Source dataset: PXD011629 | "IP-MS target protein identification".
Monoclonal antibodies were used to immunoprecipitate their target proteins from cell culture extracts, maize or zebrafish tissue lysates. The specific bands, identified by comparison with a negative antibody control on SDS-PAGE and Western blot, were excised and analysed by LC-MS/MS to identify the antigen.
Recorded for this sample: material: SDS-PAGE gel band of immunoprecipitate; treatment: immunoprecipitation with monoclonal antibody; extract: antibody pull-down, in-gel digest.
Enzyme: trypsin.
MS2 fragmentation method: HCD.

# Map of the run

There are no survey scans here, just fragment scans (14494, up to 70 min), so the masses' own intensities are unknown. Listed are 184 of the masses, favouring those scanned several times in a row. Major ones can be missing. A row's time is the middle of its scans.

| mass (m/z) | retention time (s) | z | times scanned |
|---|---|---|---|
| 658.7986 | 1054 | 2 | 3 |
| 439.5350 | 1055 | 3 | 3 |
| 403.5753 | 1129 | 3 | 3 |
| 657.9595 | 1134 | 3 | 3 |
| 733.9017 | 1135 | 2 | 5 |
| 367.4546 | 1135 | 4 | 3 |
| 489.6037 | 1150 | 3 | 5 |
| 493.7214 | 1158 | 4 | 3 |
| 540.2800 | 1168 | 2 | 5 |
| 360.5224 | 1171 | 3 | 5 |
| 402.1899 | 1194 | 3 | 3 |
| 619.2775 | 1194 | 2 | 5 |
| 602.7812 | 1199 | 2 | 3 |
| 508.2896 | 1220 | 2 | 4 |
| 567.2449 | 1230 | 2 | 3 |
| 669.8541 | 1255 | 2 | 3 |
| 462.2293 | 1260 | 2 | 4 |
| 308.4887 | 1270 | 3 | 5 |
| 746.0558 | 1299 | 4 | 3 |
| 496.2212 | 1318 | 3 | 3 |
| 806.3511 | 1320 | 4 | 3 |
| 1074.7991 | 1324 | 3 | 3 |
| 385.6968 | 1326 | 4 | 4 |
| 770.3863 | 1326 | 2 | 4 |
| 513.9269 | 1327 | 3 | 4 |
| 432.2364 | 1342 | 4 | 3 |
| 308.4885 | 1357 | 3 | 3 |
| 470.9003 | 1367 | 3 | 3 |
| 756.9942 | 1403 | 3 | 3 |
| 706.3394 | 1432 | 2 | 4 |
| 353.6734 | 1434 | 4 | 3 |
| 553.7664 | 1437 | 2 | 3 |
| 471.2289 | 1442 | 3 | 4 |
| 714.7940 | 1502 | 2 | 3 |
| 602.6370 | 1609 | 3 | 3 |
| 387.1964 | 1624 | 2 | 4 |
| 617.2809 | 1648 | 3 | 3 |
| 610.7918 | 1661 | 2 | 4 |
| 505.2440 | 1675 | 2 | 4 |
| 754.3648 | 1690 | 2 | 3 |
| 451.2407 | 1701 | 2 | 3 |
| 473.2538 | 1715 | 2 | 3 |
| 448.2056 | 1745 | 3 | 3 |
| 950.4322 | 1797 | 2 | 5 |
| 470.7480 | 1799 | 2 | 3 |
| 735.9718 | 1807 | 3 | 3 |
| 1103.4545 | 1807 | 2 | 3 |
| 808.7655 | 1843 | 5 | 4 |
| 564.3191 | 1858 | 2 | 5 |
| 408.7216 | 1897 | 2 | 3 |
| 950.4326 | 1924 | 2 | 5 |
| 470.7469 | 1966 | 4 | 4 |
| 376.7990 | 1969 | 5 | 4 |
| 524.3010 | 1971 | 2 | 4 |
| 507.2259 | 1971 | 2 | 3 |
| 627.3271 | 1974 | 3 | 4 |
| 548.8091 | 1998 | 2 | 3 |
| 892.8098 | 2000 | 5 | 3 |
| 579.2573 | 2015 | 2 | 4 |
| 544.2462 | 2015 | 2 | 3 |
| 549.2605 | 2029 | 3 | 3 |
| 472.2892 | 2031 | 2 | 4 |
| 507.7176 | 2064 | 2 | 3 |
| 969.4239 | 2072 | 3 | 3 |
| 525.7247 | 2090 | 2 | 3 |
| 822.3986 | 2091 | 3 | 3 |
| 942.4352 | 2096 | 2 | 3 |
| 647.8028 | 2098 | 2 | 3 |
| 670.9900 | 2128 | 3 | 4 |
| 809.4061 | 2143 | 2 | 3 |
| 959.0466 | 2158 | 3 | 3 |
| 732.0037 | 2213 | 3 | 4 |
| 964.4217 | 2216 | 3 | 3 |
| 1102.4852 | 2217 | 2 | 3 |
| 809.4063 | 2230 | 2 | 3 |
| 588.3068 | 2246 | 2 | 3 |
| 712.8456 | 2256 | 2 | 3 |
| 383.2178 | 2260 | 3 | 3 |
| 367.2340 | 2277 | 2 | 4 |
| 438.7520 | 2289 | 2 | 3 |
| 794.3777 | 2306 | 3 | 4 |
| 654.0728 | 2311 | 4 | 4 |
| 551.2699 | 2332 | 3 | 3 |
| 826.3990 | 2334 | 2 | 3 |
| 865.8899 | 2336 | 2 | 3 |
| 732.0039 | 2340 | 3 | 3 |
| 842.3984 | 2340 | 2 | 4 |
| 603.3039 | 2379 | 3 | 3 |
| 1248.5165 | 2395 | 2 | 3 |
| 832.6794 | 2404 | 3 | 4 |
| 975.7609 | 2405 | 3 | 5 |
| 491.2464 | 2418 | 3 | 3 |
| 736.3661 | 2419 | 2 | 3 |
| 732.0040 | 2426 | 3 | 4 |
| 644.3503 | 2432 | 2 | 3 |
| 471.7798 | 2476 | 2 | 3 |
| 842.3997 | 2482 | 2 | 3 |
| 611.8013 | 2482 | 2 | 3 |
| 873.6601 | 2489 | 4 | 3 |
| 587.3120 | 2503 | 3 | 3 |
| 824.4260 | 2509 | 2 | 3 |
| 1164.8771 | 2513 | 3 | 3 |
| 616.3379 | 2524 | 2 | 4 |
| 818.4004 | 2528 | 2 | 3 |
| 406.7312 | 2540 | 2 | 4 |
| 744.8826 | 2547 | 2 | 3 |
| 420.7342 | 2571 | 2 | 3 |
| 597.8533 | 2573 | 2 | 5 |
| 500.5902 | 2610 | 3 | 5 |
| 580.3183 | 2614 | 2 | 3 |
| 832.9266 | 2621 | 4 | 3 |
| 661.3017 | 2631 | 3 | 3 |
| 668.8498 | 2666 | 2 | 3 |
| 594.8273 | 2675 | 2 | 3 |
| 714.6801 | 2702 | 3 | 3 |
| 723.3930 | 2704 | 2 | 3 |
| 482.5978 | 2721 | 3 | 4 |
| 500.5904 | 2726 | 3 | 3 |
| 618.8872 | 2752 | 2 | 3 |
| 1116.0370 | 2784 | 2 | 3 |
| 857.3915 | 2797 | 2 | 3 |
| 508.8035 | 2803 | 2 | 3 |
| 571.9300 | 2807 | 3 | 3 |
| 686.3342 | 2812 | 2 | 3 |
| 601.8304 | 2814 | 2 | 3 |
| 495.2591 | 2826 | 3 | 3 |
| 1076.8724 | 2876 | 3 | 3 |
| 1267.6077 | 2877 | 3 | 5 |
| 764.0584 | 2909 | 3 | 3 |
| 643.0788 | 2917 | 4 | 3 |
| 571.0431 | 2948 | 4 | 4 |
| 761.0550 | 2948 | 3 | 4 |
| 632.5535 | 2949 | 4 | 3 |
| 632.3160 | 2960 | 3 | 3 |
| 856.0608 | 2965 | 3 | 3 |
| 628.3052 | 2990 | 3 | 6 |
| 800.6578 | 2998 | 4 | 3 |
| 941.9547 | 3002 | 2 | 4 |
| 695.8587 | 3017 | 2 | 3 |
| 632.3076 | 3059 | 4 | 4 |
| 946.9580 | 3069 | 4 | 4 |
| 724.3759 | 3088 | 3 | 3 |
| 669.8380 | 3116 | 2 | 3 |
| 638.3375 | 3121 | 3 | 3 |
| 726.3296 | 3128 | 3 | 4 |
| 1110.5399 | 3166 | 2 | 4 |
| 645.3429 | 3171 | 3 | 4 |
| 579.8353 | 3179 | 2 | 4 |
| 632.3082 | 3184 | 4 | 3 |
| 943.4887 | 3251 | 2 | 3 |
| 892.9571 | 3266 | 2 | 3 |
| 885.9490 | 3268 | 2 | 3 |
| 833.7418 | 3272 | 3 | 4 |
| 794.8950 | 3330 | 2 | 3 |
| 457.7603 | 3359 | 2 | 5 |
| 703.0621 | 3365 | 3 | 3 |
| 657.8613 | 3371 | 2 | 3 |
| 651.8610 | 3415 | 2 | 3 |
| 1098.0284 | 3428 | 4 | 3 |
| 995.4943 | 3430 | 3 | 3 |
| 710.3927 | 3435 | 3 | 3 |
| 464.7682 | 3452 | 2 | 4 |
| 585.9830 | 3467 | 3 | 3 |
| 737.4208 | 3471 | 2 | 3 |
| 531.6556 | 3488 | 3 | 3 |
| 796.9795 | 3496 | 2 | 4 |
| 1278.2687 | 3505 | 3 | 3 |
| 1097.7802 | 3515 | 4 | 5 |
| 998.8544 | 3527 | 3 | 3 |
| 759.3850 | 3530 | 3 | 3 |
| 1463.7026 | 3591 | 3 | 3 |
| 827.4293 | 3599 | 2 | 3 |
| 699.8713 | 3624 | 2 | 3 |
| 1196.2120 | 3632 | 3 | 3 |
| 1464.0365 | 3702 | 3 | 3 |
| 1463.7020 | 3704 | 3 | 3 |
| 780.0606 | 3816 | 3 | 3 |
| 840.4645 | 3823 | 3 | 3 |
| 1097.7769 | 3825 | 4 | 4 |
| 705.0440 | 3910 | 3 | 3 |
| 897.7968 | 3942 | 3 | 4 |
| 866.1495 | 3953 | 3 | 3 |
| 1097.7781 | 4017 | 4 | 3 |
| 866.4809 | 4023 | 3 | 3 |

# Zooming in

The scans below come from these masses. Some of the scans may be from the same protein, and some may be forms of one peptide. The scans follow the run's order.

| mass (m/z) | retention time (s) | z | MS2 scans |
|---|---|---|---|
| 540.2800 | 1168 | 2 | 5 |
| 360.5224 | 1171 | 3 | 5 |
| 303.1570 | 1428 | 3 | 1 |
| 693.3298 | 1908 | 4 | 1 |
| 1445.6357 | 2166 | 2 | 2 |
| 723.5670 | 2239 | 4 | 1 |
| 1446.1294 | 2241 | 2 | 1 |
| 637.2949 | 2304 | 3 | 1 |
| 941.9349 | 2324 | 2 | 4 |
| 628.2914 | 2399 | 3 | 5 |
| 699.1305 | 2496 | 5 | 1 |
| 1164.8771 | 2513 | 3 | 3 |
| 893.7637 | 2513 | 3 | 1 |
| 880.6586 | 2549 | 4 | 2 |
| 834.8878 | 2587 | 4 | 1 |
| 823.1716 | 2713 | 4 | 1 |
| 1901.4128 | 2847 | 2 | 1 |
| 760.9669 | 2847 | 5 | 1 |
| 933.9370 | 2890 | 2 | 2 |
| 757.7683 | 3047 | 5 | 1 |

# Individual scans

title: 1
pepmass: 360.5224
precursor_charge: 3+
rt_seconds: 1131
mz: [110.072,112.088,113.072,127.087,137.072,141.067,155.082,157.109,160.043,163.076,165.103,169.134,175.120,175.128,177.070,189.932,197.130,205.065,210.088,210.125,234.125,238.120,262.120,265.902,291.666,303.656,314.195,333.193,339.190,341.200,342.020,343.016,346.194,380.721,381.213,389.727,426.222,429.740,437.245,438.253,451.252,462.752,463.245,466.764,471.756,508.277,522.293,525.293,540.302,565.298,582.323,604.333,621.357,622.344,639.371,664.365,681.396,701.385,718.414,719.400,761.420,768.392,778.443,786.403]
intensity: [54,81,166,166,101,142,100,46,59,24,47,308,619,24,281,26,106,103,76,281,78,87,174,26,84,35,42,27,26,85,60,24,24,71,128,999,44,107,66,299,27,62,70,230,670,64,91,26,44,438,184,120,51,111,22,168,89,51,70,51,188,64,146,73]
Possible sequences:
- M[Oxidation]GPPVGGHRR (confidence 0.99)
Peaks accounted for: y1 at 175.120 | y5 at 582.323 | y5++ at 291.666 | y6 at 681.396 | y6++ at 341.200 | y7 at 778.443 | y7++ at 389.727 | y8++ at 438.253 | y9++ at 466.764 | b2 at 205.065 | y1-H2O at 157.109 | y2-NH3 at 314.195 | y3-NH3 at 451.252 | y4-NH3 at 508.277 | y5-NH3 at 565.298 | y6-NH3 at 664.365 | y7-NH3 at 761.420 | y7-NH3++ at 381.213 | y8-NH3++ at 429.740 | b2-CH4SO at 141.067 | b3-CH4SO at 238.120 | a2 at 177.070 | prec-CH4SO+++ at 339.190 | int(GP-CO) at 127.087 | int(GP) at 155.082 | int(PV-CO) at 169.134 | int(PV) at 197.130 | int(PVGGHR) at 604.333 | immonium H at 110.072 | immonium R-NH3 at 112.088

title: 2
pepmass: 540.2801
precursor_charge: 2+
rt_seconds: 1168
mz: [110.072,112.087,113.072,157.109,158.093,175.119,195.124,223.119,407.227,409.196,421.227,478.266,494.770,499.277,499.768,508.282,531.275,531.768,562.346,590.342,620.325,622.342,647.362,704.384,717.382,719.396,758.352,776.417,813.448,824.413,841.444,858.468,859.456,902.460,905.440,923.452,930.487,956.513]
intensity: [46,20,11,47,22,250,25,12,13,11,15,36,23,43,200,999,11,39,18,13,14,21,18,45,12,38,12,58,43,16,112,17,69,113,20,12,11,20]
Possible sequences:
- RM[Oxidation]GPPVGGHR (confidence 0.99)
Peaks accounted for: y1 at 175.119 | y6 at 622.342 | y7 at 719.396 | y8 at 776.417 | y9 at 923.452 | b9 at 905.440 | y1-H2O at 157.109 | y1-NH3 at 158.093 | y4-NH3 at 409.196 | y9-CH4SO at 859.456 | b6-CH4SO at 590.342 | b7-CH4SO at 647.362 | b8-CH4SO at 704.384 | b9-CH4SO at 841.444 | prec-CH4SO++ at 508.282 | prec-H2O++ at 531.275 | prec-NH3++ at 531.768 | immonium H at 110.072 | immonium R-NH3 at 112.087

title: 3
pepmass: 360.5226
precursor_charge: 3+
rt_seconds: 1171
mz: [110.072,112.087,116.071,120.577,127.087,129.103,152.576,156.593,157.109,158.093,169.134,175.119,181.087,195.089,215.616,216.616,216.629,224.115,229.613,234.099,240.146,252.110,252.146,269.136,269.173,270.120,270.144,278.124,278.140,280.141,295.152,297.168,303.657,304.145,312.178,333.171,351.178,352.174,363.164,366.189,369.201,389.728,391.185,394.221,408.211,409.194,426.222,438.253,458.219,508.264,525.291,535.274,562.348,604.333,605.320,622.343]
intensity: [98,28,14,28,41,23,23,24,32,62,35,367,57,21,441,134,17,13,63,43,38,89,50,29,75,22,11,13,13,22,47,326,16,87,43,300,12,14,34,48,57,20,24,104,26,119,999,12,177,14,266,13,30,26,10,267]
Possible sequences:
- RM[Oxidation]GPPVGGHR (confidence 0.99)
Peaks accounted for: y1 at 175.119 | y2 at 312.178 | y2++ at 156.593 | y3 at 369.201 | y4 at 426.222 | y5 at 525.291 | y6 at 622.343 | b2 at 304.145 | b2++ at 152.576 | b3++ at 181.087 | b4 at 458.219 | b4++ at 229.613 | b5++ at 278.140 | y1-H2O at 157.109 | y1-NH3 at 158.093 | y2-NH3 at 295.152 | y3-NH3 at 352.174 | y4-H2O at 408.211 | y4-NH3 at 409.194 | y5-NH3 at 508.264 | y6-NH3 at 605.320 | b2-CH4SO at 240.146 | b3-CH4SO at 297.168 | b4-CH4SO at 394.221 | b5-H2O++ at 269.136 | a3 at 333.171 | int(GH) at 195.089 | int(GGH) at 252.110 | int(VGGH) at 351.178 | immonium H at 110.072 | immonium R-NH3 at 112.087

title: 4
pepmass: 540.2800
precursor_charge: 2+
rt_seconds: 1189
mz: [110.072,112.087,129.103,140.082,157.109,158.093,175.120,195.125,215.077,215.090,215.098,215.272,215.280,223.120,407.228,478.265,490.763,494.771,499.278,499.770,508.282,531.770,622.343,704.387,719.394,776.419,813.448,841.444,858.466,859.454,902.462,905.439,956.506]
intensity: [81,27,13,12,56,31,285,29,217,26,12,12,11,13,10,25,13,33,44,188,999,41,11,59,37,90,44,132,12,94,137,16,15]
The same precursor as scan 2 and at about the same time. Recurring here: scan 2's b9, y1, y6, y7 and y8.
Possible sequences:
- RM[Oxidation]GPPVGGHR (confidence 0.90)
Peaks accounted for: y1 at 175.120 | y6 at 622.343 | y7 at 719.394 | y8 at 776.419 | b9 at 905.439 | y1-H2O at 157.109 | y1-NH3 at 158.093 | y9-CH4SO at 859.454 | b8-CH4SO at 704.387 | b9-CH4SO at 841.444 | prec-CH4SO++ at 508.282 | prec-NH3++ at 531.770 | immonium H at 110.072 | immonium R-NH3 at 112.087

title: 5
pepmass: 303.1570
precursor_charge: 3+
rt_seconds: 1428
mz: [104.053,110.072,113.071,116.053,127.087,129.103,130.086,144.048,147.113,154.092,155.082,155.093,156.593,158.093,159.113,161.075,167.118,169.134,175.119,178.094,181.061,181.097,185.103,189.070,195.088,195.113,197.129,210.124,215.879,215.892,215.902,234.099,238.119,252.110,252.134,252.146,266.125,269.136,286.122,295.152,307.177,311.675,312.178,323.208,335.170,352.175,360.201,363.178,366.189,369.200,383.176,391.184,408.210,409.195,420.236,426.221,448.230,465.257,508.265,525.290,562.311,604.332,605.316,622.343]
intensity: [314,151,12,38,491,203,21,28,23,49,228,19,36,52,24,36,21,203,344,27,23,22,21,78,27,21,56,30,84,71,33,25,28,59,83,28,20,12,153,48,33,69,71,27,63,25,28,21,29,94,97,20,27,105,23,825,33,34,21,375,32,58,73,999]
Compared with scan 3, the neutral mass is about 172.10 Da lighter. The peaks in common include scan 3's y1, y2, y2++, y3, y4, y5 and y6. Moved by the same mass: scan 3's b4 to 286.122 (b3 here).
Possible sequences:
- MGPPVGGHR (confidence 0.99)
Peaks accounted for: y1 at 175.119 | y2 at 312.178 | y2++ at 156.593 | y3 at 369.200 | y3++ at 185.103 | y4 at 426.221 | y5 at 525.290 | y6 at 622.343 | y6++ at 311.675 | y7++ at 360.201 | b2 at 189.070 | b3 at 286.122 | b4 at 383.176 | y1-NH3 at 158.093 | y2-NH3 at 295.152 | y3-NH3 at 352.175 | y4-H2O at 408.210 | y4-NH3 at 409.195 | y5-NH3 at 508.265 | y6-NH3 at 605.316 | a2 at 161.075 | int(GP-CO) at 127.087 | int(GP) at 155.082 | int(PP-CO) at 167.118 | int(PV-CO) at 169.134 | int(GH) at 195.088 | int(PP) at 195.113 | int(PV) at 197.129 | int(GGH) at 252.110 | int(GPP) at 252.134 | int(PVGGH) at 448.230 | immonium M at 104.053 | immonium H at 110.072

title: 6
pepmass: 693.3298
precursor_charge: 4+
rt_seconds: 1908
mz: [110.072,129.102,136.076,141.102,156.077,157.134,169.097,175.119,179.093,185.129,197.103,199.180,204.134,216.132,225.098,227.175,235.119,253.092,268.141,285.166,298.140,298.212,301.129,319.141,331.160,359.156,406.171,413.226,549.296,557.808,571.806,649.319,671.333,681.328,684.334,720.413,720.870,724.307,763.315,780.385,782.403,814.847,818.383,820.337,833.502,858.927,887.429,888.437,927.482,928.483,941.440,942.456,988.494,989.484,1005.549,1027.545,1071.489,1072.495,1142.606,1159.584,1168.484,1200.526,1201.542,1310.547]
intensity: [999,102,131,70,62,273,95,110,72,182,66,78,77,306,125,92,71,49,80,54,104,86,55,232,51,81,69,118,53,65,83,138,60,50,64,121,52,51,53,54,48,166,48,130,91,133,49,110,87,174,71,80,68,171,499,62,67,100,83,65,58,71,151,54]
Possible sequences:
- QRQPPLLGDHPAEYGGPHGGYHSHY (confidence 0.98)
Peaks accounted for: y2 at 319.141 | y3 at 406.171 | y6 at 763.315 | y7 at 820.337 | y11 at 1168.484 | y15++ at 814.847 | b2 at 285.166 | b3 at 413.226 | b6 at 720.413 | b7 at 833.502 | b9 at 1005.549 | b10 at 1142.606 | b10++ at 571.806 | b16++ at 858.927 | y2-H2O at 301.129 | b2-NH3 at 268.141 | int(PA-CO) at 141.102 | int(PA) at 169.097 | int(HS-CO) at 197.103 | int(LL-CO) at 199.180 | int(HS) at 225.098 | int(LL) at 227.175 | int(HP) at 235.119 | int(DH) at 253.092 | int(PAE) at 298.140 | immonium H at 110.072 | immonium Y at 136.076

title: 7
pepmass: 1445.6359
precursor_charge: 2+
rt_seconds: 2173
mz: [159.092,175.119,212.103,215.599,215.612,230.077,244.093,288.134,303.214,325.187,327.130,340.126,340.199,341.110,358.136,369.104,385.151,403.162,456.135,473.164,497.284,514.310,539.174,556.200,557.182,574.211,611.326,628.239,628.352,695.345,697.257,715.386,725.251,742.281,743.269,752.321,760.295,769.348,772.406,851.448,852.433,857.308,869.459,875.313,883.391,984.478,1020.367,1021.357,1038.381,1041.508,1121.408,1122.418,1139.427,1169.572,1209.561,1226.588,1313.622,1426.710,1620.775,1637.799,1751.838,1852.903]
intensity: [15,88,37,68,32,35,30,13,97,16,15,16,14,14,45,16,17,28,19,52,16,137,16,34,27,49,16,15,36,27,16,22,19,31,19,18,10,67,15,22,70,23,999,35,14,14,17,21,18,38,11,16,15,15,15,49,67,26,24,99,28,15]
Possible sequences:
- NDQDTWDYTNPNLSGQGDPGSNPNKR (confidence 0.99)
Peaks accounted for: y1 at 175.119 | y2 at 303.214 | y4 at 514.310 | y5 at 628.352 | y6 at 715.386 | y7 at 772.406 | y8 at 869.459 | y9 at 984.478 | y10 at 1041.508 | y11 at 1169.572 | y12 at 1226.588 | y13 at 1313.622 | y14 at 1426.710 | y16 at 1637.799 | y17 at 1751.838 | y18 at 1852.903 | y22++ at 1209.561 | b2 at 230.077 | b3 at 358.136 | b4 at 473.164 | b5 at 574.211 | b6 at 760.295 | b7 at 875.313 | b8 at 1038.381 | b9 at 1139.427 | y4-NH3 at 497.284 | y5-NH3 at 611.326 | y8-H2O at 851.448 | y8-NH3 at 852.433 | y16-NH3 at 1620.775 | b3-H2O at 340.126 | b3-NH3 at 341.110 | b4-NH3 at 456.135 | b5-H2O at 556.200 | b5-NH3 at 557.182 | b6-H2O at 742.281 | b6-NH3 at 743.269 | b7-H2O at 857.308 | b8-H2O at 1020.367 | b8-NH3 at 1021.357 | b9-H2O at 1121.408 | int(NP) at 212.103 | int(DQ) at 244.093 | int(TW) at 288.134 | int(PNL) at 325.187 | int(GDPG) at 327.130 | int(PNK) at 340.199 | int(DTW-H2O) at 385.151 | int(DTW) at 403.162 | immonium W at 159.092

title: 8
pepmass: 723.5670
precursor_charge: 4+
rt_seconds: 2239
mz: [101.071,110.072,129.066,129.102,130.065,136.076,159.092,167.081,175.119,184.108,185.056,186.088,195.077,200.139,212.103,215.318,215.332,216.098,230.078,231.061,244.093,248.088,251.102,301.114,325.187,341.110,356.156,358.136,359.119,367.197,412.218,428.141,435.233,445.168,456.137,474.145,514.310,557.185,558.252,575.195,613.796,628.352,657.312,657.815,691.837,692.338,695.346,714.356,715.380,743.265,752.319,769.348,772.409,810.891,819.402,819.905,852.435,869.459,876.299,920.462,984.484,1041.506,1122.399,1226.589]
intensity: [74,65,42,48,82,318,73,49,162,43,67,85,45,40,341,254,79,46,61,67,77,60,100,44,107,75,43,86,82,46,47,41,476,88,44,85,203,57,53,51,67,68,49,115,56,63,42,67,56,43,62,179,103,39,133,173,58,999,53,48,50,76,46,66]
Compared with scan 7, this peptide measures about 0.98 Da heavier. Recurring here: scan 7's y4, y5, y6, y7, y8, y9, y10 and y12. Shifted by that mass: scan 7's b2 to 231.061, b3 to 359.119, b4 to 474.145, b5 to 575.195, b7 to 876.299.
Possible sequences:
- N[Deamidated]DQDTWDYTNPNLSGQGDPGSNPNKR (confidence 0.95)
Peaks accounted for: y1 at 175.119 | y4 at 514.310 | y5 at 628.352 | y6 at 715.380 | y7 at 772.409 | y8 at 869.459 | y8++ at 435.233 | y9 at 984.484 | y10 at 1041.506 | y12 at 1226.589 | y12++ at 613.796 | y13++ at 657.312 | y16++ at 819.402 | b2 at 231.061 | b3 at 359.119 | b4 at 474.145 | b5 at 575.195 | b7 at 876.299 | y8-NH3 at 852.435 | y16-NH3++ at 810.891 | b3-H2O at 341.110 | b4-H2O at 456.137 | b5-H2O at 557.185 | b6-H2O at 743.265 | b9-H2O at 1122.399 | int(NP-CO) at 184.108 | int(GQ) at 186.088 | int(NP) at 212.103 | int(TN) at 216.098 | int(DQ) at 244.093 | int(QGD) at 301.114 | int(PNL) at 325.187 | int(PGSN) at 356.156 | int(GQGD) at 358.136 | int(PNLS) at 412.218 | immonium Q at 101.071 | immonium Y at 136.076 | immonium W at 159.092 | y16++ isotope at 819.905

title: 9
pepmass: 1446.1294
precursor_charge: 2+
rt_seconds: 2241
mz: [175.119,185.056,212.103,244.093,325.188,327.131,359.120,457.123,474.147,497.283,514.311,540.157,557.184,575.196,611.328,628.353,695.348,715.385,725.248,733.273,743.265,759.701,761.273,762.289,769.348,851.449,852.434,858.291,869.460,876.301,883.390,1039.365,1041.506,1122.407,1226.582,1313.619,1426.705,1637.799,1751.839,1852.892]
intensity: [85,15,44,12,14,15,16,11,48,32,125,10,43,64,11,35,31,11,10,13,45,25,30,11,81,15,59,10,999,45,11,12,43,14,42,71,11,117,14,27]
The same neutral mass as scan 8, in a different charge state and at about the same time. Recurring here: scan 8's b7, y1, y4, y5, y6, y8, y10 and y12.
Possible sequences:
- N[Deamidated]DQDTWDYTNPNLSGQGDPGSNPNKR (confidence 0.95)
Peaks accounted for: y1 at 175.119 | y4 at 514.311 | y5 at 628.353 | y6 at 715.385 | y8 at 869.460 | y10 at 1041.506 | y12 at 1226.582 | y13 at 1313.619 | y14 at 1426.705 | y16 at 1637.799 | y17 at 1751.839 | y18 at 1852.892 | b3 at 359.120 | b4 at 474.147 | b5 at 575.196 | b6 at 761.273 | b7 at 876.301 | b8 at 1039.365 | y4-NH3 at 497.283 | y5-NH3 at 611.328 | y8-H2O at 851.449 | y8-NH3 at 852.434 | b4-NH3 at 457.123 | b5-H2O at 557.184 | b6-H2O at 743.265 | b7-H2O at 858.291 | b9-H2O at 1122.407 | int(NP) at 212.103 | int(DQ) at 244.093 | int(PNL) at 325.188 | int(GDPG) at 327.131

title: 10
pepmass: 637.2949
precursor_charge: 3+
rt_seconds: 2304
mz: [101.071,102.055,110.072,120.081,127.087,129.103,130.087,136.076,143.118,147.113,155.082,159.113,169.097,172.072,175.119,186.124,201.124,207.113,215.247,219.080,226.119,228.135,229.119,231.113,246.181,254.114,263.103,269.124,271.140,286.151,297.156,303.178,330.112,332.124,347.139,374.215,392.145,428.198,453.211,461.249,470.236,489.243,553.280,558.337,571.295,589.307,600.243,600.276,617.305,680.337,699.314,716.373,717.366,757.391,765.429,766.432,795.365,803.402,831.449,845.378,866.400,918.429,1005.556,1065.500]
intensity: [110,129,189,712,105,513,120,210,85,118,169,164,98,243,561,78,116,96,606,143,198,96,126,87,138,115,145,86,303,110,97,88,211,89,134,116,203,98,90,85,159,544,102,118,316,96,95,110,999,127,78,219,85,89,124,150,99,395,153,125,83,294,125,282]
Possible sequences:
- NGVQAM[Oxidation]VEFDSVQS[Formyl]AQR (confidence 0.90)
Peaks accounted for: y1 at 175.119 | y2 at 303.178 | y3 at 374.215 | y4 at 489.243 | y5 at 617.305 | y6 at 716.373 | y7 at 803.402 | y8 at 918.429 | y9 at 1065.500 | b2 at 172.072 | b3 at 271.140 | b5 at 470.236 | b8 at 845.378 | y2-NH3 at 286.151 | y5-NH3 at 600.276 | b3-NH3 at 254.114 | b5-NH3 at 453.211 | b6-NH3 at 600.243 | b7-NH3 at 699.314 | int(VE-CO) at 201.124 | int(AM[Oxidation]) at 219.080 | int(VQ) at 228.135 | int(VE) at 229.119 | int(FD) at 263.103 | int(QAM[Oxidation]) at 347.139 | int(EFD) at 392.145 | immonium Q at 101.071 | immonium E at 102.055 | immonium F at 120.081

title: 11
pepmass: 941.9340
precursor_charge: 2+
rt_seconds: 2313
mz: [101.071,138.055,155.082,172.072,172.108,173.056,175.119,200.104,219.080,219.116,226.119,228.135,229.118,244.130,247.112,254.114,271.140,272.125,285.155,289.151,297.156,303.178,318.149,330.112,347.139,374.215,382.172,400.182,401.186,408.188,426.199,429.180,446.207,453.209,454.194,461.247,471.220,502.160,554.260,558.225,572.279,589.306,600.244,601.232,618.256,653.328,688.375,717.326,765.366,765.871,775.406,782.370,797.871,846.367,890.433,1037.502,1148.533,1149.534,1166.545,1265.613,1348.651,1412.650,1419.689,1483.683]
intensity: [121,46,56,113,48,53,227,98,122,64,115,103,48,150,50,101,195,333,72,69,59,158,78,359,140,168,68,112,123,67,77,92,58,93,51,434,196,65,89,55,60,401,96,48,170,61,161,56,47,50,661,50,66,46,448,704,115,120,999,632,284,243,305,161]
Compared with scan 10, this peptide measures about 27.01 Da lighter. Recurring here: scan 10's y1, y2 and y3.
Possible sequences:
- N[Deamidated]GVQAM[Oxidation]VEFDSVQSAQR (confidence 0.98)
Peaks accounted for: y1 at 175.119 | y2 at 303.178 | y3 at 374.215 | y4 at 461.247 | y5 at 589.306 | y6 at 688.375 | y7 at 775.406 | y8 at 890.433 | y9 at 1037.502 | y10 at 1166.545 | y11 at 1265.613 | y12 at 1412.650 | y13 at 1483.683 | b2 at 173.056 | b3 at 272.125 | b4 at 400.182 | b5 at 471.220 | b6 at 618.256 | b7 at 717.326 | b8 at 846.367 | y5-NH3 at 572.279 | y10-H2O at 1148.533 | y12-CH4SO at 1348.651 | y13-CH4SO at 1419.689 | b3-H2O at 254.114 | b4-H2O at 382.172 | b5-H2O at 453.209 | b5-NH3 at 454.194 | b6-CH4SO at 554.260 | b6-H2O at 600.244 | b6-NH3 at 601.232 | b7-CH4SO at 653.328 | b8-CH4SO at 782.370 | a3 at 244.130 | int(QA-CO) at 172.108 | int(QA) at 200.104 | int(AM[Oxidation]) at 219.080 | int(M[Oxidation]V-CO) at 219.116 | int(VQ) at 228.135 | int(VE) at 229.118 | int(M[Oxidation]V) at 247.112 | int(GVQ) at 285.155 | int(AM[Oxidation]V) at 318.149 | int(QAM[Oxidation]) at 347.139 | int(VQAM[Oxidation]) at 446.207 | immonium Q at 101.071 | y10-H2O isotope at 1149.534

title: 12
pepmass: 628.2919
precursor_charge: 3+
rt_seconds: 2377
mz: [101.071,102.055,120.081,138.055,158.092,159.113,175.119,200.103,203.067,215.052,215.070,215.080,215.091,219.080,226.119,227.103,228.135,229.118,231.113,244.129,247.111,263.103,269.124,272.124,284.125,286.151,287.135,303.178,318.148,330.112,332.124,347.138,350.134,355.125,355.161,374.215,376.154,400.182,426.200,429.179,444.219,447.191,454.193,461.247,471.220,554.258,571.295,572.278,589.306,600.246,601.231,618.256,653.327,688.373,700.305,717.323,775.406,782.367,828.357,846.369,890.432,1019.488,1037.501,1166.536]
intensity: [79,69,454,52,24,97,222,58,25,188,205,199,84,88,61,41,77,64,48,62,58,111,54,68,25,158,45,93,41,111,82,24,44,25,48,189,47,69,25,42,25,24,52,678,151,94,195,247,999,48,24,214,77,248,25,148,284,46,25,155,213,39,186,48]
Same neutral mass as scan 11, at another charge. The peaks in common include scan 11's y3, y4, y5, y6, y7, y8, y9 and y10.
Possible sequences:
- N[Deamidated]GVQAM[Oxidation]VEFDSVQSAQR (confidence 0.95)
Peaks accounted for: y1 at 175.119 | y2 at 303.178 | y3 at 374.215 | y4 at 461.247 | y5 at 589.306 | y6 at 688.373 | y7 at 775.406 | y8 at 890.432 | y9 at 1037.501 | y10 at 1166.536 | b3 at 272.124 | b4 at 400.182 | b5 at 471.220 | b6 at 618.256 | b7 at 717.323 | b8 at 846.369 | y1-NH3 at 158.092 | y2-NH3 at 286.151 | y4-NH3 at 444.219 | y5-H2O at 571.295 | y5-NH3 at 572.278 | y9-H2O at 1019.488 | b5-NH3 at 454.193 | b6-CH4SO at 554.258 | b6-H2O at 600.246 | b6-NH3 at 601.231 | b7-CH4SO at 653.327 | b8-CH4SO at 782.367 | b8-H2O at 828.357 | a3 at 244.129 | int(QA) at 200.103 | int(DS) at 203.067 | int(AM[Oxidation]) at 219.080 | int(VQ) at 228.135 | int(VE) at 229.118 | int(M[Oxidation]V) at 247.111 | int(FD) at 263.103 | int(QSA-H2O) at 269.124 | int(QSA) at 287.135 | int(AM[Oxidation]V) at 318.148 | int(FDS-H2O) at 332.124 | int(QAM[Oxidation]) at 347.138 | int(FDS) at 350.134 | int(M[Oxidation]VE) at 376.154 | int(AM[Oxidation]VE) at 447.191 | immonium Q at 101.071 | immonium E at 102.055 | immonium F at 120.081

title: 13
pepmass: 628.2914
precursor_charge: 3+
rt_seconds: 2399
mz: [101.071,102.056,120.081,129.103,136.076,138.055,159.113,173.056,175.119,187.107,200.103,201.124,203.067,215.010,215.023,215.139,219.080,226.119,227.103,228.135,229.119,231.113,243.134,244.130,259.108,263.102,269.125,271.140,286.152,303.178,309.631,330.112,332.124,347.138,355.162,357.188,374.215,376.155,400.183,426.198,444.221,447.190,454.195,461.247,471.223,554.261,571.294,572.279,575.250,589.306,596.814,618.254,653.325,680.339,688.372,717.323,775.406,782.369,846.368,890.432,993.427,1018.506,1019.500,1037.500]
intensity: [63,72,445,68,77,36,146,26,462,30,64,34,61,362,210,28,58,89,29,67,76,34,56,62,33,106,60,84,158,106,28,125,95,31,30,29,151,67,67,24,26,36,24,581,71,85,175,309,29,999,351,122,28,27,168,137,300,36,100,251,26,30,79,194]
The same neutral mass as scan 11, at another charge. Recurring here: that scan's y2, y3, y4, y5, y6, y7, y8 and y9.
Possible sequences:
- N[Deamidated]GVQAM[Oxidation]VEFDSVQSAQR (confidence 0.95)
Peaks accounted for: y1 at 175.119 | y2 at 303.178 | y3 at 374.215 | y4 at 461.247 | y5 at 589.306 | y6 at 688.372 | y7 at 775.406 | y8 at 890.432 | y9 at 1037.500 | b2 at 173.056 | b4 at 400.183 | b5 at 471.223 | b6 at 618.254 | b7 at 717.323 | b8 at 846.368 | b9 at 993.427 | y2-NH3 at 286.152 | y3-NH3 at 357.188 | y4-NH3 at 444.221 | y5-H2O at 571.294 | y5-NH3 at 572.279 | y9-H2O at 1019.500 | b5-NH3 at 454.195 | b6-CH4SO at 554.261 | b7-CH4SO at 653.325 | b8-CH4SO at 782.369 | a3 at 244.130 | int(SV-CO) at 159.113 | int(SV) at 187.107 | int(QA) at 200.103 | int(VE-CO) at 201.124 | int(DS) at 203.067 | int(AM[Oxidation]) at 219.080 | int(VQ) at 228.135 | int(VE) at 229.119 | int(FD) at 263.102 | int(QAM[Oxidation]) at 347.138 | int(M[Oxidation]VE) at 376.155 | int(AM[Oxidation]VE) at 447.190 | immonium Q at 101.071 | immonium E at 102.056 | immonium F at 120.081

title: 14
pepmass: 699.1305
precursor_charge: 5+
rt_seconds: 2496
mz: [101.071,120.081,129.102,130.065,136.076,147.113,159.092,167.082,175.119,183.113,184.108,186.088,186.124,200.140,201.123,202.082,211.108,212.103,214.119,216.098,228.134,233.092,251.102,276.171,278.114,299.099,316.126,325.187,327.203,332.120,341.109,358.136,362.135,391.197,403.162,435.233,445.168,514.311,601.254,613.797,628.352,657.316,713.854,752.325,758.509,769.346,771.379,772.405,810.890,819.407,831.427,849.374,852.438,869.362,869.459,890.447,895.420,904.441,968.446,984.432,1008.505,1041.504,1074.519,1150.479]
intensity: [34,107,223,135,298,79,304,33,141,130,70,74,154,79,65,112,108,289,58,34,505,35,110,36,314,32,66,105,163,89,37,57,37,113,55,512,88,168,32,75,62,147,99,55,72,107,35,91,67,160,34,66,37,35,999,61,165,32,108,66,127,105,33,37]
Compared with scan 7, the neutral mass is about 601.36 Da heavier. Shared peaks include scan 7's y1, y4, y5, y7, y8 and y10. Shifted by that mass: that scan's b2 to 831.427 (b7 here), b4 to 1074.519 (b9 here).
Possible sequences:
- LNVFKNDQDTWDYTNPNLSGQGDPGSNPNKR (confidence 0.90)
Peaks accounted for: y1 at 175.119 | y4 at 514.311 | y5 at 628.352 | y7 at 772.405 | y8 at 869.459 | y8++ at 435.233 | y10 at 1041.504 | y12++ at 613.797 | y13++ at 657.316 | y14++ at 713.854 | y16++ at 819.407 | b2 at 228.134 | b3 at 327.203 | b7 at 831.427 | b9 at 1074.519 | y8-NH3 at 852.438 | y16-NH3++ at 810.890 | b2-NH3 at 211.108 | a2 at 200.140 | int(LS-H2O) at 183.113 | int(NP-CO) at 184.108 | int(GQ) at 186.088 | int(NV-CO) at 186.124 | int(LS) at 201.123 | int(SN) at 202.082 | int(NP) at 212.103 | int(NV) at 214.119 | int(TN) at 216.098 | int(FK) at 276.171 | int(PNL) at 325.187 | int(NDQ) at 358.136 | int(DTW) at 403.162 | immonium Q at 101.071 | immonium F at 120.081 | immonium Y at 136.076 | immonium W at 159.092

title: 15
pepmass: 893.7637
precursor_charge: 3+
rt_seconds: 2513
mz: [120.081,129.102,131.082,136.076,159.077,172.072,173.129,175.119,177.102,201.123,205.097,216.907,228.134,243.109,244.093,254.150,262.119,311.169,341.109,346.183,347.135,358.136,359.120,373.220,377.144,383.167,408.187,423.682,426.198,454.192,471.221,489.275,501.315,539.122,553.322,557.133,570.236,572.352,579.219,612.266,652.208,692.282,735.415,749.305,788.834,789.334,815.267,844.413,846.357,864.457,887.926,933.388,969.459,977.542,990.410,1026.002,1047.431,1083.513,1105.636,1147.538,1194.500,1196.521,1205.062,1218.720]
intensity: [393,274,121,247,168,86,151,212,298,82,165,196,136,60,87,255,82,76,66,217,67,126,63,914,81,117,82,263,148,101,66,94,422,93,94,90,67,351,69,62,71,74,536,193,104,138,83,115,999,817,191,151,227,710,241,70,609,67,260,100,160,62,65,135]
Possible sequences:
- ASLNGADIYSGC[Carbamidomethyl]C[Trioxidation]TLKIEYAKPTR (confidence 0.85)
- other (confidence 0.15)
Peaks accounted for: y1 at 175.119 | y3 at 373.220 | y4 at 501.315 | y5 at 572.352 | y6 at 735.415 | y7 at 864.457 | y8 at 977.542 | y8++ at 489.275 | y9 at 1105.636 | y9++ at 553.322 | y10 at 1218.720 | y14++ at 844.413 | y15++ at 887.926 | y16++ at 969.459 | y17++ at 1026.002 | y18++ at 1083.513 | y20++ at 1147.538 | b2 at 159.077 | b3-H2O at 254.150 | b5-NH3 at 426.198 | b7-NH3 at 612.266 | a2 at 131.082 | int(NG) at 172.072 | int(SL-CO) at 173.129 | int(SL) at 201.123 | int(LN) at 228.134 | int(NGA) at 243.109 | int(GAD) at 244.093 | int(NGAD) at 358.136 | immonium Y at 136.076

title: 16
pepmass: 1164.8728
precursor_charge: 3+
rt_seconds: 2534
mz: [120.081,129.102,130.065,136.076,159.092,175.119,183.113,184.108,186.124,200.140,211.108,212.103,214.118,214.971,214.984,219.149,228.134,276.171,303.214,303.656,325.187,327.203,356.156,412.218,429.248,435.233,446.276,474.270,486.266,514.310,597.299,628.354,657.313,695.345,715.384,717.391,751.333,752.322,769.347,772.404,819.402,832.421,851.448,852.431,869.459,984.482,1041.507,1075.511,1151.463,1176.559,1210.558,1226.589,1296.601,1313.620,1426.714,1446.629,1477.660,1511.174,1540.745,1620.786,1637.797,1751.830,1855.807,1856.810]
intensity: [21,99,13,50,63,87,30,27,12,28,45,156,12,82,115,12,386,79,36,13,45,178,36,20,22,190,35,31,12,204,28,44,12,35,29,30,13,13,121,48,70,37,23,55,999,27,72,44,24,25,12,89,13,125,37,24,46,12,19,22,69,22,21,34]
Relative to scan 14, the neutral mass is about 0.98 Da heavier. The peaks in common include scan 14's y4, y5, y7, y8, y8++, y10, y13++ and y16++. Moved by the same mass: scan 14's b7 to 832.421, b9 to 1075.511.
Possible sequences:
- LNVFKN[Deamidated]DQDTWDYTNPNLSGQGDPGSNPNKR (confidence 0.98)
Peaks accounted for: y1 at 175.119 | y2 at 303.214 | y4 at 514.310 | y5 at 628.354 | y6 at 715.384 | y7 at 772.404 | y8 at 869.459 | y8++ at 435.233 | y9 at 984.482 | y10 at 1041.507 | y12 at 1226.589 | y13 at 1313.620 | y13++ at 657.313 | y14 at 1426.714 | y15 at 1540.745 | y16 at 1637.797 | y16++ at 819.402 | y17 at 1751.830 | b2 at 228.134 | b3 at 327.203 | b4 at 474.270 | b6 at 717.391 | b7 at 832.421 | b9 at 1075.511 | b10 at 1176.559 | b12 at 1477.660 | b15 at 1855.807 | y8-H2O at 851.448 | y8-NH3 at 852.431 | y13-NH3 at 1296.601 | y16-NH3 at 1620.786 | b2-NH3 at 211.108 | a2 at 200.140 | a4 at 446.276 | int(NP-CO) at 184.108 | int(NV-CO) at 186.124 | int(NP) at 212.103 | int(NV) at 214.118 | int(FK) at 276.171 | int(PNL) at 325.187 | int(PGSN) at 356.156 | int(PNLS) at 412.218 | int(PNLSGQ) at 597.299 | immonium F at 120.081 | immonium Y at 136.076 | immonium W at 159.092 | b15 isotope at 1856.810

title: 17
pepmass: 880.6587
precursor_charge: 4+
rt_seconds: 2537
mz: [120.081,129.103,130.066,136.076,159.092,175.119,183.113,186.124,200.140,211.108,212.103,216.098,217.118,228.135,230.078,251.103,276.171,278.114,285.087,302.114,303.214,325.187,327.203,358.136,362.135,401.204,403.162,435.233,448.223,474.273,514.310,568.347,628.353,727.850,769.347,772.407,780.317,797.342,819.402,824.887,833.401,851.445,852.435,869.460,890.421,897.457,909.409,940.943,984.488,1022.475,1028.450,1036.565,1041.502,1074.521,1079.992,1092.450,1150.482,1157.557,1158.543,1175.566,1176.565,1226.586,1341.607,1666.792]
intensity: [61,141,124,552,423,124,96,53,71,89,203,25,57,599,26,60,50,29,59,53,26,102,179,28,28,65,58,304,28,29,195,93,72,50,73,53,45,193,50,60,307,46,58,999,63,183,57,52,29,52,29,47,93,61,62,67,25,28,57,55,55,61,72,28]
Compared with scan 14, this peptide measures about 27.99 Da heavier. The peaks in common include scan 14's b9, y1, y4, y5, y7, y8, y8++ and y10. Moved by the same mass, divided by the ion's charge: that scan's y14++ to 727.850, y16++ to 833.401.
Possible sequences:
- LNVFKNDQDTWDYTNPNLS[Formyl]GQGDPGSNPNKR (confidence 0.90)
Peaks accounted for: y1 at 175.119 | y2 at 303.214 | y4 at 514.310 | y5 at 628.353 | y7 at 772.407 | y8 at 869.460 | y8++ at 435.233 | y9 at 984.488 | y10 at 1041.502 | y12 at 1226.586 | y13 at 1341.607 | y14++ at 727.850 | y16++ at 833.401 | y17++ at 890.421 | y18++ at 940.943 | y19++ at 1022.475 | y20++ at 1079.992 | b2 at 228.135 | b3 at 327.203 | b4 at 474.273 | b9 at 1074.521 | b10 at 1175.566 | y8-H2O at 851.445 | y8-NH3 at 852.435 | y16-NH3++ at 824.887 | b2-NH3 at 211.108 | b10-H2O at 1157.557 | b10-NH3 at 1158.543 | a2 at 200.140 | int(NP) at 212.103 | int(TN) at 216.098 | int(ND) at 230.078 | int(FK) at 276.171 | int(WD) at 302.114 | int(PNL) at 325.187 | int(NDQ) at 358.136 | int(DTW) at 403.162 | immonium F at 120.081 | immonium Y at 136.076 | immonium W at 159.092 | b10 isotope at 1176.565

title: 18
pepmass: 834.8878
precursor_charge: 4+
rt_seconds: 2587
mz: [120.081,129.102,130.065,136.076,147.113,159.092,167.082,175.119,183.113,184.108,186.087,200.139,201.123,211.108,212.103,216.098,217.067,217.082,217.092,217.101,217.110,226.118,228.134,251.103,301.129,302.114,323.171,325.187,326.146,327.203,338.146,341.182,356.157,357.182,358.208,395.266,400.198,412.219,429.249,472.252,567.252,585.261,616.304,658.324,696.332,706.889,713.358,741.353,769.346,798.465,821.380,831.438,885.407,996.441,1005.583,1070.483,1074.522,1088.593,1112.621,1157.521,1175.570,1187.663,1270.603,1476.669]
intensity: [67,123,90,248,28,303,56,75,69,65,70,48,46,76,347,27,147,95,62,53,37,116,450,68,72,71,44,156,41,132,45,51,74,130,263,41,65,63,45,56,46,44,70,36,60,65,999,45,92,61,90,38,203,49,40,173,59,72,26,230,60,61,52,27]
Possible sequences:
- LNVFKNDQDTWDYTNPNLSGQGDPGSNPNK via the M+1 peak (confidence 0.98)
Peaks accounted for: y1 at 147.113 | y3 at 358.208 | y4 at 472.252 | y6 at 616.304 | y7 at 713.358 | y7++ at 357.182 | y9 at 885.407 | y11 at 1070.483 | y12 at 1157.521 | y13 at 1270.603 | y15++ at 741.353 | b2 at 228.134 | b3 at 327.203 | b7 at 831.438 | b9 at 1074.522 | b10 at 1175.570 | b12 at 1476.669 | y1-H2O at 129.102 | y3-NH3 at 341.182 | y7-NH3 at 696.332 | y10-NH3 at 996.441 | b2-NH3 at 211.108 | a2 at 200.139 | int(LS-H2O) at 183.113 | int(NP-CO) at 184.108 | int(GQ) at 186.087 | int(LS) at 201.123 | int(NP) at 212.103 | int(TN) at 216.098 | int(DT) at 217.082 | int(WD) at 302.114 | int(PNL) at 325.187 | int(NPN) at 326.146 | int(PGSN) at 356.157 | int(PNLS) at 412.219 | int(PGSNPN) at 567.252 | immonium F at 120.081 | immonium Y at 136.076 | immonium W at 159.092

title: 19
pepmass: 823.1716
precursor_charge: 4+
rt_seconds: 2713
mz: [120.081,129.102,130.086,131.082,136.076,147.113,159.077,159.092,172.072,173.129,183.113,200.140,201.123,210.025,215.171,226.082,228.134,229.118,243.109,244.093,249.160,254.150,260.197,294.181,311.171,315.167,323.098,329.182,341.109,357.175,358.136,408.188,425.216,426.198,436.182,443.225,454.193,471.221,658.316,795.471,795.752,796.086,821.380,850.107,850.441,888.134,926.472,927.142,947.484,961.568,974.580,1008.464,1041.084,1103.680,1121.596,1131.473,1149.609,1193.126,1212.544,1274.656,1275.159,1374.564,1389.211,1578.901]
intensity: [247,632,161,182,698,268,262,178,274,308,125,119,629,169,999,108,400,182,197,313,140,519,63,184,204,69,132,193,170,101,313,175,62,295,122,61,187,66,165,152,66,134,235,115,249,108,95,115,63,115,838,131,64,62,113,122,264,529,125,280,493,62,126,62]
Against scan 15, this peptide measures about 610.39 Da heavier. Recurring here: that scan's b2. Shifted by that mass, divided by the ion's charge: scan 15's y14++ to 1149.609 (y19++ here), y15++ to 1193.126 (y20++ here), y16++ to 1274.656 (y21++ here).
Possible sequences:
- ASLNGADIYSGC[Carbamidomethyl]C[Carbamidomethyl]TLKIEYAKPTRLNVFK (confidence 0.90)
Peaks accounted for: y1 at 147.113 | y2 at 294.181 | y4++ at 254.150 | y8 at 974.580 | y13 at 1578.901 | y17++ at 1041.084 | y19++ at 1149.609 | y20++ at 1193.126 | y20+++ at 795.752 | y21++ at 1274.656 | y21+++ at 850.107 | b2 at 159.077 | b5 at 443.225 | y1-H2O at 129.102 | y1-NH3 at 130.086 | b5-H2O at 425.216 | b5-NH3 at 426.198 | a2 at 131.082 | int(NGA) at 243.109 | int(GAD) at 244.093 | int(SLN) at 315.167 | int(GADI) at 357.175 | int(NGAD) at 358.136 | immonium F at 120.081 | immonium Y at 136.076 | y20+++ isotope at 796.086 | y21+++ isotope at 850.441 | y21++ isotope at 1275.159

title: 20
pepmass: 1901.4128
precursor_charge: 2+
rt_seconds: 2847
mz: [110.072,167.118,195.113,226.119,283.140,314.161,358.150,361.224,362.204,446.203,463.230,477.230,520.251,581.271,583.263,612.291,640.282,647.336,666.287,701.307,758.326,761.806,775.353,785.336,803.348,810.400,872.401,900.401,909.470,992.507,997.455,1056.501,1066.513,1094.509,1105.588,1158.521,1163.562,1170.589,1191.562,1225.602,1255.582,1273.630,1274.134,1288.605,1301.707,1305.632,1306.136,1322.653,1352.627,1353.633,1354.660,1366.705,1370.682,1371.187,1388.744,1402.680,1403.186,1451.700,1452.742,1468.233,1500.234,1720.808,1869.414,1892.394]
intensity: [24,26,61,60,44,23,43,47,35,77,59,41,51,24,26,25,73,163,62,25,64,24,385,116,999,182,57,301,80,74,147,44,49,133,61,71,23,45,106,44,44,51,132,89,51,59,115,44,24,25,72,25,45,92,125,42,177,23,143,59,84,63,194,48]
Possible sequences:
- YGPQYGHPPPPPPPPEYGPHADSPVLM[Oxidation]VYGLDQSK via the M+1 peak (confidence 0.90)
Peaks accounted for: y3 at 362.204 | y4 at 477.230 | y6 at 647.336 | y7 at 810.400 | y8 at 909.470 | y9 at 1056.501 | y13 at 1452.742 | y24++ at 1305.632 | y26++ at 1402.680 | b4 at 446.203 | b6 at 666.287 | b7 at 803.348 | b8 at 900.401 | b9 at 997.455 | b10 at 1094.509 | b11 at 1191.562 | b12 at 1288.605 | y9-CH4SO at 992.507 | y10-CH4SO at 1105.588 | y12-CH4SO at 1301.707 | y13-CH4SO at 1388.744 | y24-CH4SO++ at 1273.630 | y26-CH4SO++ at 1370.682 | b7-H2O at 785.336 | a7 at 775.353 | a8 at 872.401 | a10 at 1066.513 | a11 at 1163.562 | prec-NH3++ at 1892.394 | int(PP-CO) at 167.118 | int(PP) at 195.113 | int(PQ) at 226.119 | int(GPQ) at 283.140 | int(YGH) at 358.150 | int(PQYGH) at 583.263 | immonium H at 110.072 | y24-CH4SO++ isotope at 1274.134 | y24++ isotope at 1306.136 | y26-CH4SO++ isotope at 1371.187 | y26++ isotope at 1403.186

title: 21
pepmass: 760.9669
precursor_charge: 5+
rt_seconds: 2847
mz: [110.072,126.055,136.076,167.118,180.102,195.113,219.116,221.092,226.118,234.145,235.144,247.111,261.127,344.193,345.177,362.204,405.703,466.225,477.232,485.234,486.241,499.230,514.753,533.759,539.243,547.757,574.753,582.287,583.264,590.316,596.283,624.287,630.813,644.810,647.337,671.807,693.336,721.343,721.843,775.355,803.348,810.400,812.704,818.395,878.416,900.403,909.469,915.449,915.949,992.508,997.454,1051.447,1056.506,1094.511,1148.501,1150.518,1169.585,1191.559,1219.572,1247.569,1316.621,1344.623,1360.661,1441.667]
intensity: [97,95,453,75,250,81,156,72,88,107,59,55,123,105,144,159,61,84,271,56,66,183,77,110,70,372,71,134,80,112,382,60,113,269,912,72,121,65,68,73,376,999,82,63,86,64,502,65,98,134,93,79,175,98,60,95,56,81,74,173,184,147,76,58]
Possible sequences:
- YGPQYGHPPPPPPPPEYGPHADSPVLM[Oxidation]VYGLDQSK (confidence 0.99)
Peaks accounted for: y2 at 234.145 | y3 at 362.204 | y4 at 477.232 | y5 at 590.316 | y6 at 647.337 | y7 at 810.400 | y7++ at 405.703 | y8 at 909.469 | y9 at 1056.506 | y10 at 1169.585 | b2 at 221.092 | b7 at 803.348 | b8 at 900.403 | b9 at 997.454 | b9++ at 499.230 | b10 at 1094.511 | b10++ at 547.757 | b11 at 1191.559 | b11++ at 596.283 | b12++ at 644.810 | b13++ at 693.336 | b23+++ at 812.704 | b25++ at 1316.621 | y3-H2O at 344.193 | y3-NH3 at 345.177 | y9-CH4SO at 992.508 | b10-NH3++ at 539.243 | a7 at 775.355 | int(PP-CO) at 167.118 | int(PP) at 195.113 | int(M[Oxidation]V-CO) at 219.116 | int(PQ) at 226.118 | int(M[Oxidation]V) at 247.111 | int(LM[Oxidation]) at 261.127 | int(PQYGH) at 583.264 | immonium H at 110.072 | immonium Y at 136.076

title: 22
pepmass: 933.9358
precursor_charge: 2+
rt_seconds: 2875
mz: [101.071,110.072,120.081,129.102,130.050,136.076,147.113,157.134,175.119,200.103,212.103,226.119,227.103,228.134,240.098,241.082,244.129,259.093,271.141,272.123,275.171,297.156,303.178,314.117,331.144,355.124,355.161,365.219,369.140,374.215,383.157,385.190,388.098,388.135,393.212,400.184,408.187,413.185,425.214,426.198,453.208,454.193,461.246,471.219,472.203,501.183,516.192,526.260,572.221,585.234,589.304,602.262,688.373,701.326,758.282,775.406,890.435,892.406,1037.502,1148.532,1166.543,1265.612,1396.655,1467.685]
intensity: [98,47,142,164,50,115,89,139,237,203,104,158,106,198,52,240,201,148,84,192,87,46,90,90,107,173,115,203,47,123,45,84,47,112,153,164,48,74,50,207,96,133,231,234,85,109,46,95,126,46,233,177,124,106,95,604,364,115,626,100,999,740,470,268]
Relative to scan 13, this peptide measures about 16.00 Da lighter. The peaks in common include scan 13's y2, y3, y4, y5, y6, y7, y8 and y9. Moved by the same mass: scan 13's b6 to 602.262, b7 to 701.326.
Possible sequences:
- N[Deamidated]GVQAMVEFDSVQSAQR (confidence 0.98)
Peaks accounted for: y1 at 175.119 | y2 at 303.178 | y3 at 374.215 | y4 at 461.246 | y5 at 589.304 | y6 at 688.373 | y7 at 775.406 | y8 at 890.435 | y9 at 1037.502 | y10 at 1166.543 | y11 at 1265.612 | y12 at 1396.655 | y13 at 1467.685 | b3 at 272.123 | b4 at 400.184 | b5 at 471.219 | b6 at 602.262 | b7 at 701.326 | y10-H2O at 1148.532 | b4-NH3 at 383.157 | b5-H2O at 453.208 | b5-NH3 at 454.193 | b6-NH3 at 585.234 | a3 at 244.129 | int(QA) at 200.103 | int(VQ) at 228.134 | int(QAM) at 331.144 | immonium Q at 101.071 | immonium F at 120.081

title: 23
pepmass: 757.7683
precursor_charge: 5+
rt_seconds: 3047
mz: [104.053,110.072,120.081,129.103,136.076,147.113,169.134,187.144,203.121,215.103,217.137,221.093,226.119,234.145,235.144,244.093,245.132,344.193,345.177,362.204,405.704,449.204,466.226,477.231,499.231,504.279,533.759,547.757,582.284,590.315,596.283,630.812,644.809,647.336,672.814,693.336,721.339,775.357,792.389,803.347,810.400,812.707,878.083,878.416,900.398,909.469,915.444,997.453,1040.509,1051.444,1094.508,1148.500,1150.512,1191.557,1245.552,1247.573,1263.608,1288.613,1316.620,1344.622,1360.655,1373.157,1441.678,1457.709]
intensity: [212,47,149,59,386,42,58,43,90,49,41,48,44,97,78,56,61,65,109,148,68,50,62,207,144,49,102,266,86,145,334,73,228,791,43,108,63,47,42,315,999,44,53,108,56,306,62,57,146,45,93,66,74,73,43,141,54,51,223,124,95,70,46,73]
Relative to scan 21, this peptide measures about 15.99 Da lighter. Recurring here: scan 21's y2, y3, y4, y5, y6, y7, y7++ and y8. Moved by the same mass: that scan's y9 to 1040.509.
Possible sequences:
- YGPQYGHPPPPPPPPEYGPHADSPVLMVYGLDQSK (confidence 0.99)
Peaks accounted for: y1 at 147.113 | y2 at 234.145 | y3 at 362.204 | y4 at 477.231 | y5 at 590.315 | y6 at 647.336 | y7 at 810.400 | y7++ at 405.704 | y8 at 909.469 | y9 at 1040.509 | b2 at 221.093 | b7 at 803.347 | b8 at 900.398 | b9 at 997.453 | b9++ at 499.231 | b10 at 1094.508 | b10++ at 547.757 | b11 at 1191.557 | b11++ at 596.283 | b12 at 1288.613 | b12++ at 644.809 | b13++ at 693.336 | b23+++ at 812.707 | b25++ at 1316.620 | b25+++ at 878.083 | b26++ at 1373.157 | y1-H2O at 129.103 | y3-H2O at 344.193 | y3-NH3 at 345.177 | y7-H2O at 792.389 | a7 at 775.357 | int(LM-CO) at 217.137 | int(PQ) at 226.119 | int(DQ) at 244.093 | int(LM) at 245.132 | int(YGLD) at 449.204 | immonium M at 104.053 | immonium H at 110.072 | immonium Y at 136.076 | b25+++ isotope at 878.416

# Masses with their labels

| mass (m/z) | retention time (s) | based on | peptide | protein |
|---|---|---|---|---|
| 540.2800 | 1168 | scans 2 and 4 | RM[Oxidation]GPPVGGHR | HNRNPL |
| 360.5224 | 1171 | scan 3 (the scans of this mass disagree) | RM[Oxidation]GPPVGGHR | HNRNPL |
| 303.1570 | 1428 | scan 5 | MGPPVGGHR | HNRNPL |
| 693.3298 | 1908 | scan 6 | QRQPPLLGDHPAEYGGPHGGYHSHY | HNRNPL |
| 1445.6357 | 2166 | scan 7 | NDQDTWDYTNPNLSGQGDPGSNPNKR | HNRNPL |
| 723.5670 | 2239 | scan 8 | N[Deamidated]DQDTWDYTNPNLSGQGDPGSNPNKR | HNRNPL |
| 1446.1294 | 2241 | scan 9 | N[Deamidated]DQDTWDYTNPNLSGQGDPGSNPNKR | HNRNPL |
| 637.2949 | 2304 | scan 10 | NGVQAM[Oxidation]VEFDSVQS[Formyl]AQR | HNRNPL |
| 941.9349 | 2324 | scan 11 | N[Deamidated]GVQAM[Oxidation]VEFDSVQSAQR | HNRNPL |
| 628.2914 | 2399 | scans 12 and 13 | N[Deamidated]GVQAM[Oxidation]VEFDSVQSAQR | HNRNPL |
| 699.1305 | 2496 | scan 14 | LNVFKNDQDTWDYTNPNLSGQGDPGSNPNKR | HNRNPL |
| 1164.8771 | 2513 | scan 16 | LNVFKN[Deamidated]DQDTWDYTNPNLSGQGDPGSNPNKR | HNRNPL |
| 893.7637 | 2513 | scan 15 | ASLNGADIYSGC[Carbamidomethyl]C[Trioxidation]TLKIEYAKPTR | HNRNPL |
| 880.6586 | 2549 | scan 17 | LNVFKNDQDTWDYTNPNLS[Formyl]GQGDPGSNPNKR | HNRNPL |
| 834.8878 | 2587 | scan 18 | LNVFKNDQDTWDYTNPNLSGQGDPGSNPNK via the M+1 peak | HNRNPL |
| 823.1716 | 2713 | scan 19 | ASLNGADIYSGC[Carbamidomethyl]C[Carbamidomethyl]TLKIEYAKPTRLNVFK | HNRNPL |
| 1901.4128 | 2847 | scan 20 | YGPQYGHPPPPPPPPEYGPHADSPVLM[Oxidation]VYGLDQSK via the M+1 peak | HNRNPL |
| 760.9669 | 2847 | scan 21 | YGPQYGHPPPPPPPPEYGPHADSPVLM[Oxidation]VYGLDQSK | HNRNPL |
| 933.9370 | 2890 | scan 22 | N[Deamidated]GVQAMVEFDSVQSAQR | HNRNPL |
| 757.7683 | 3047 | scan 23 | YGPQYGHPPPPPPPPEYGPHADSPVLMVYGLDQSK | HNRNPL |

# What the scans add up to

- Scans 1, 2, 3, 4, 5, 6, 7, 8, 9, 10, 11, 12, 13, 14, 15, 16, 17, 18, 19, 20, 21, 22 and 23: 11 peptides of Heterogeneous nuclear ribonucleoprotein L (HNRNPL, P14866, Homo sapiens). These scans cover residues 230-246, 249-328, 344-354 and 359-393 of its 589 residues.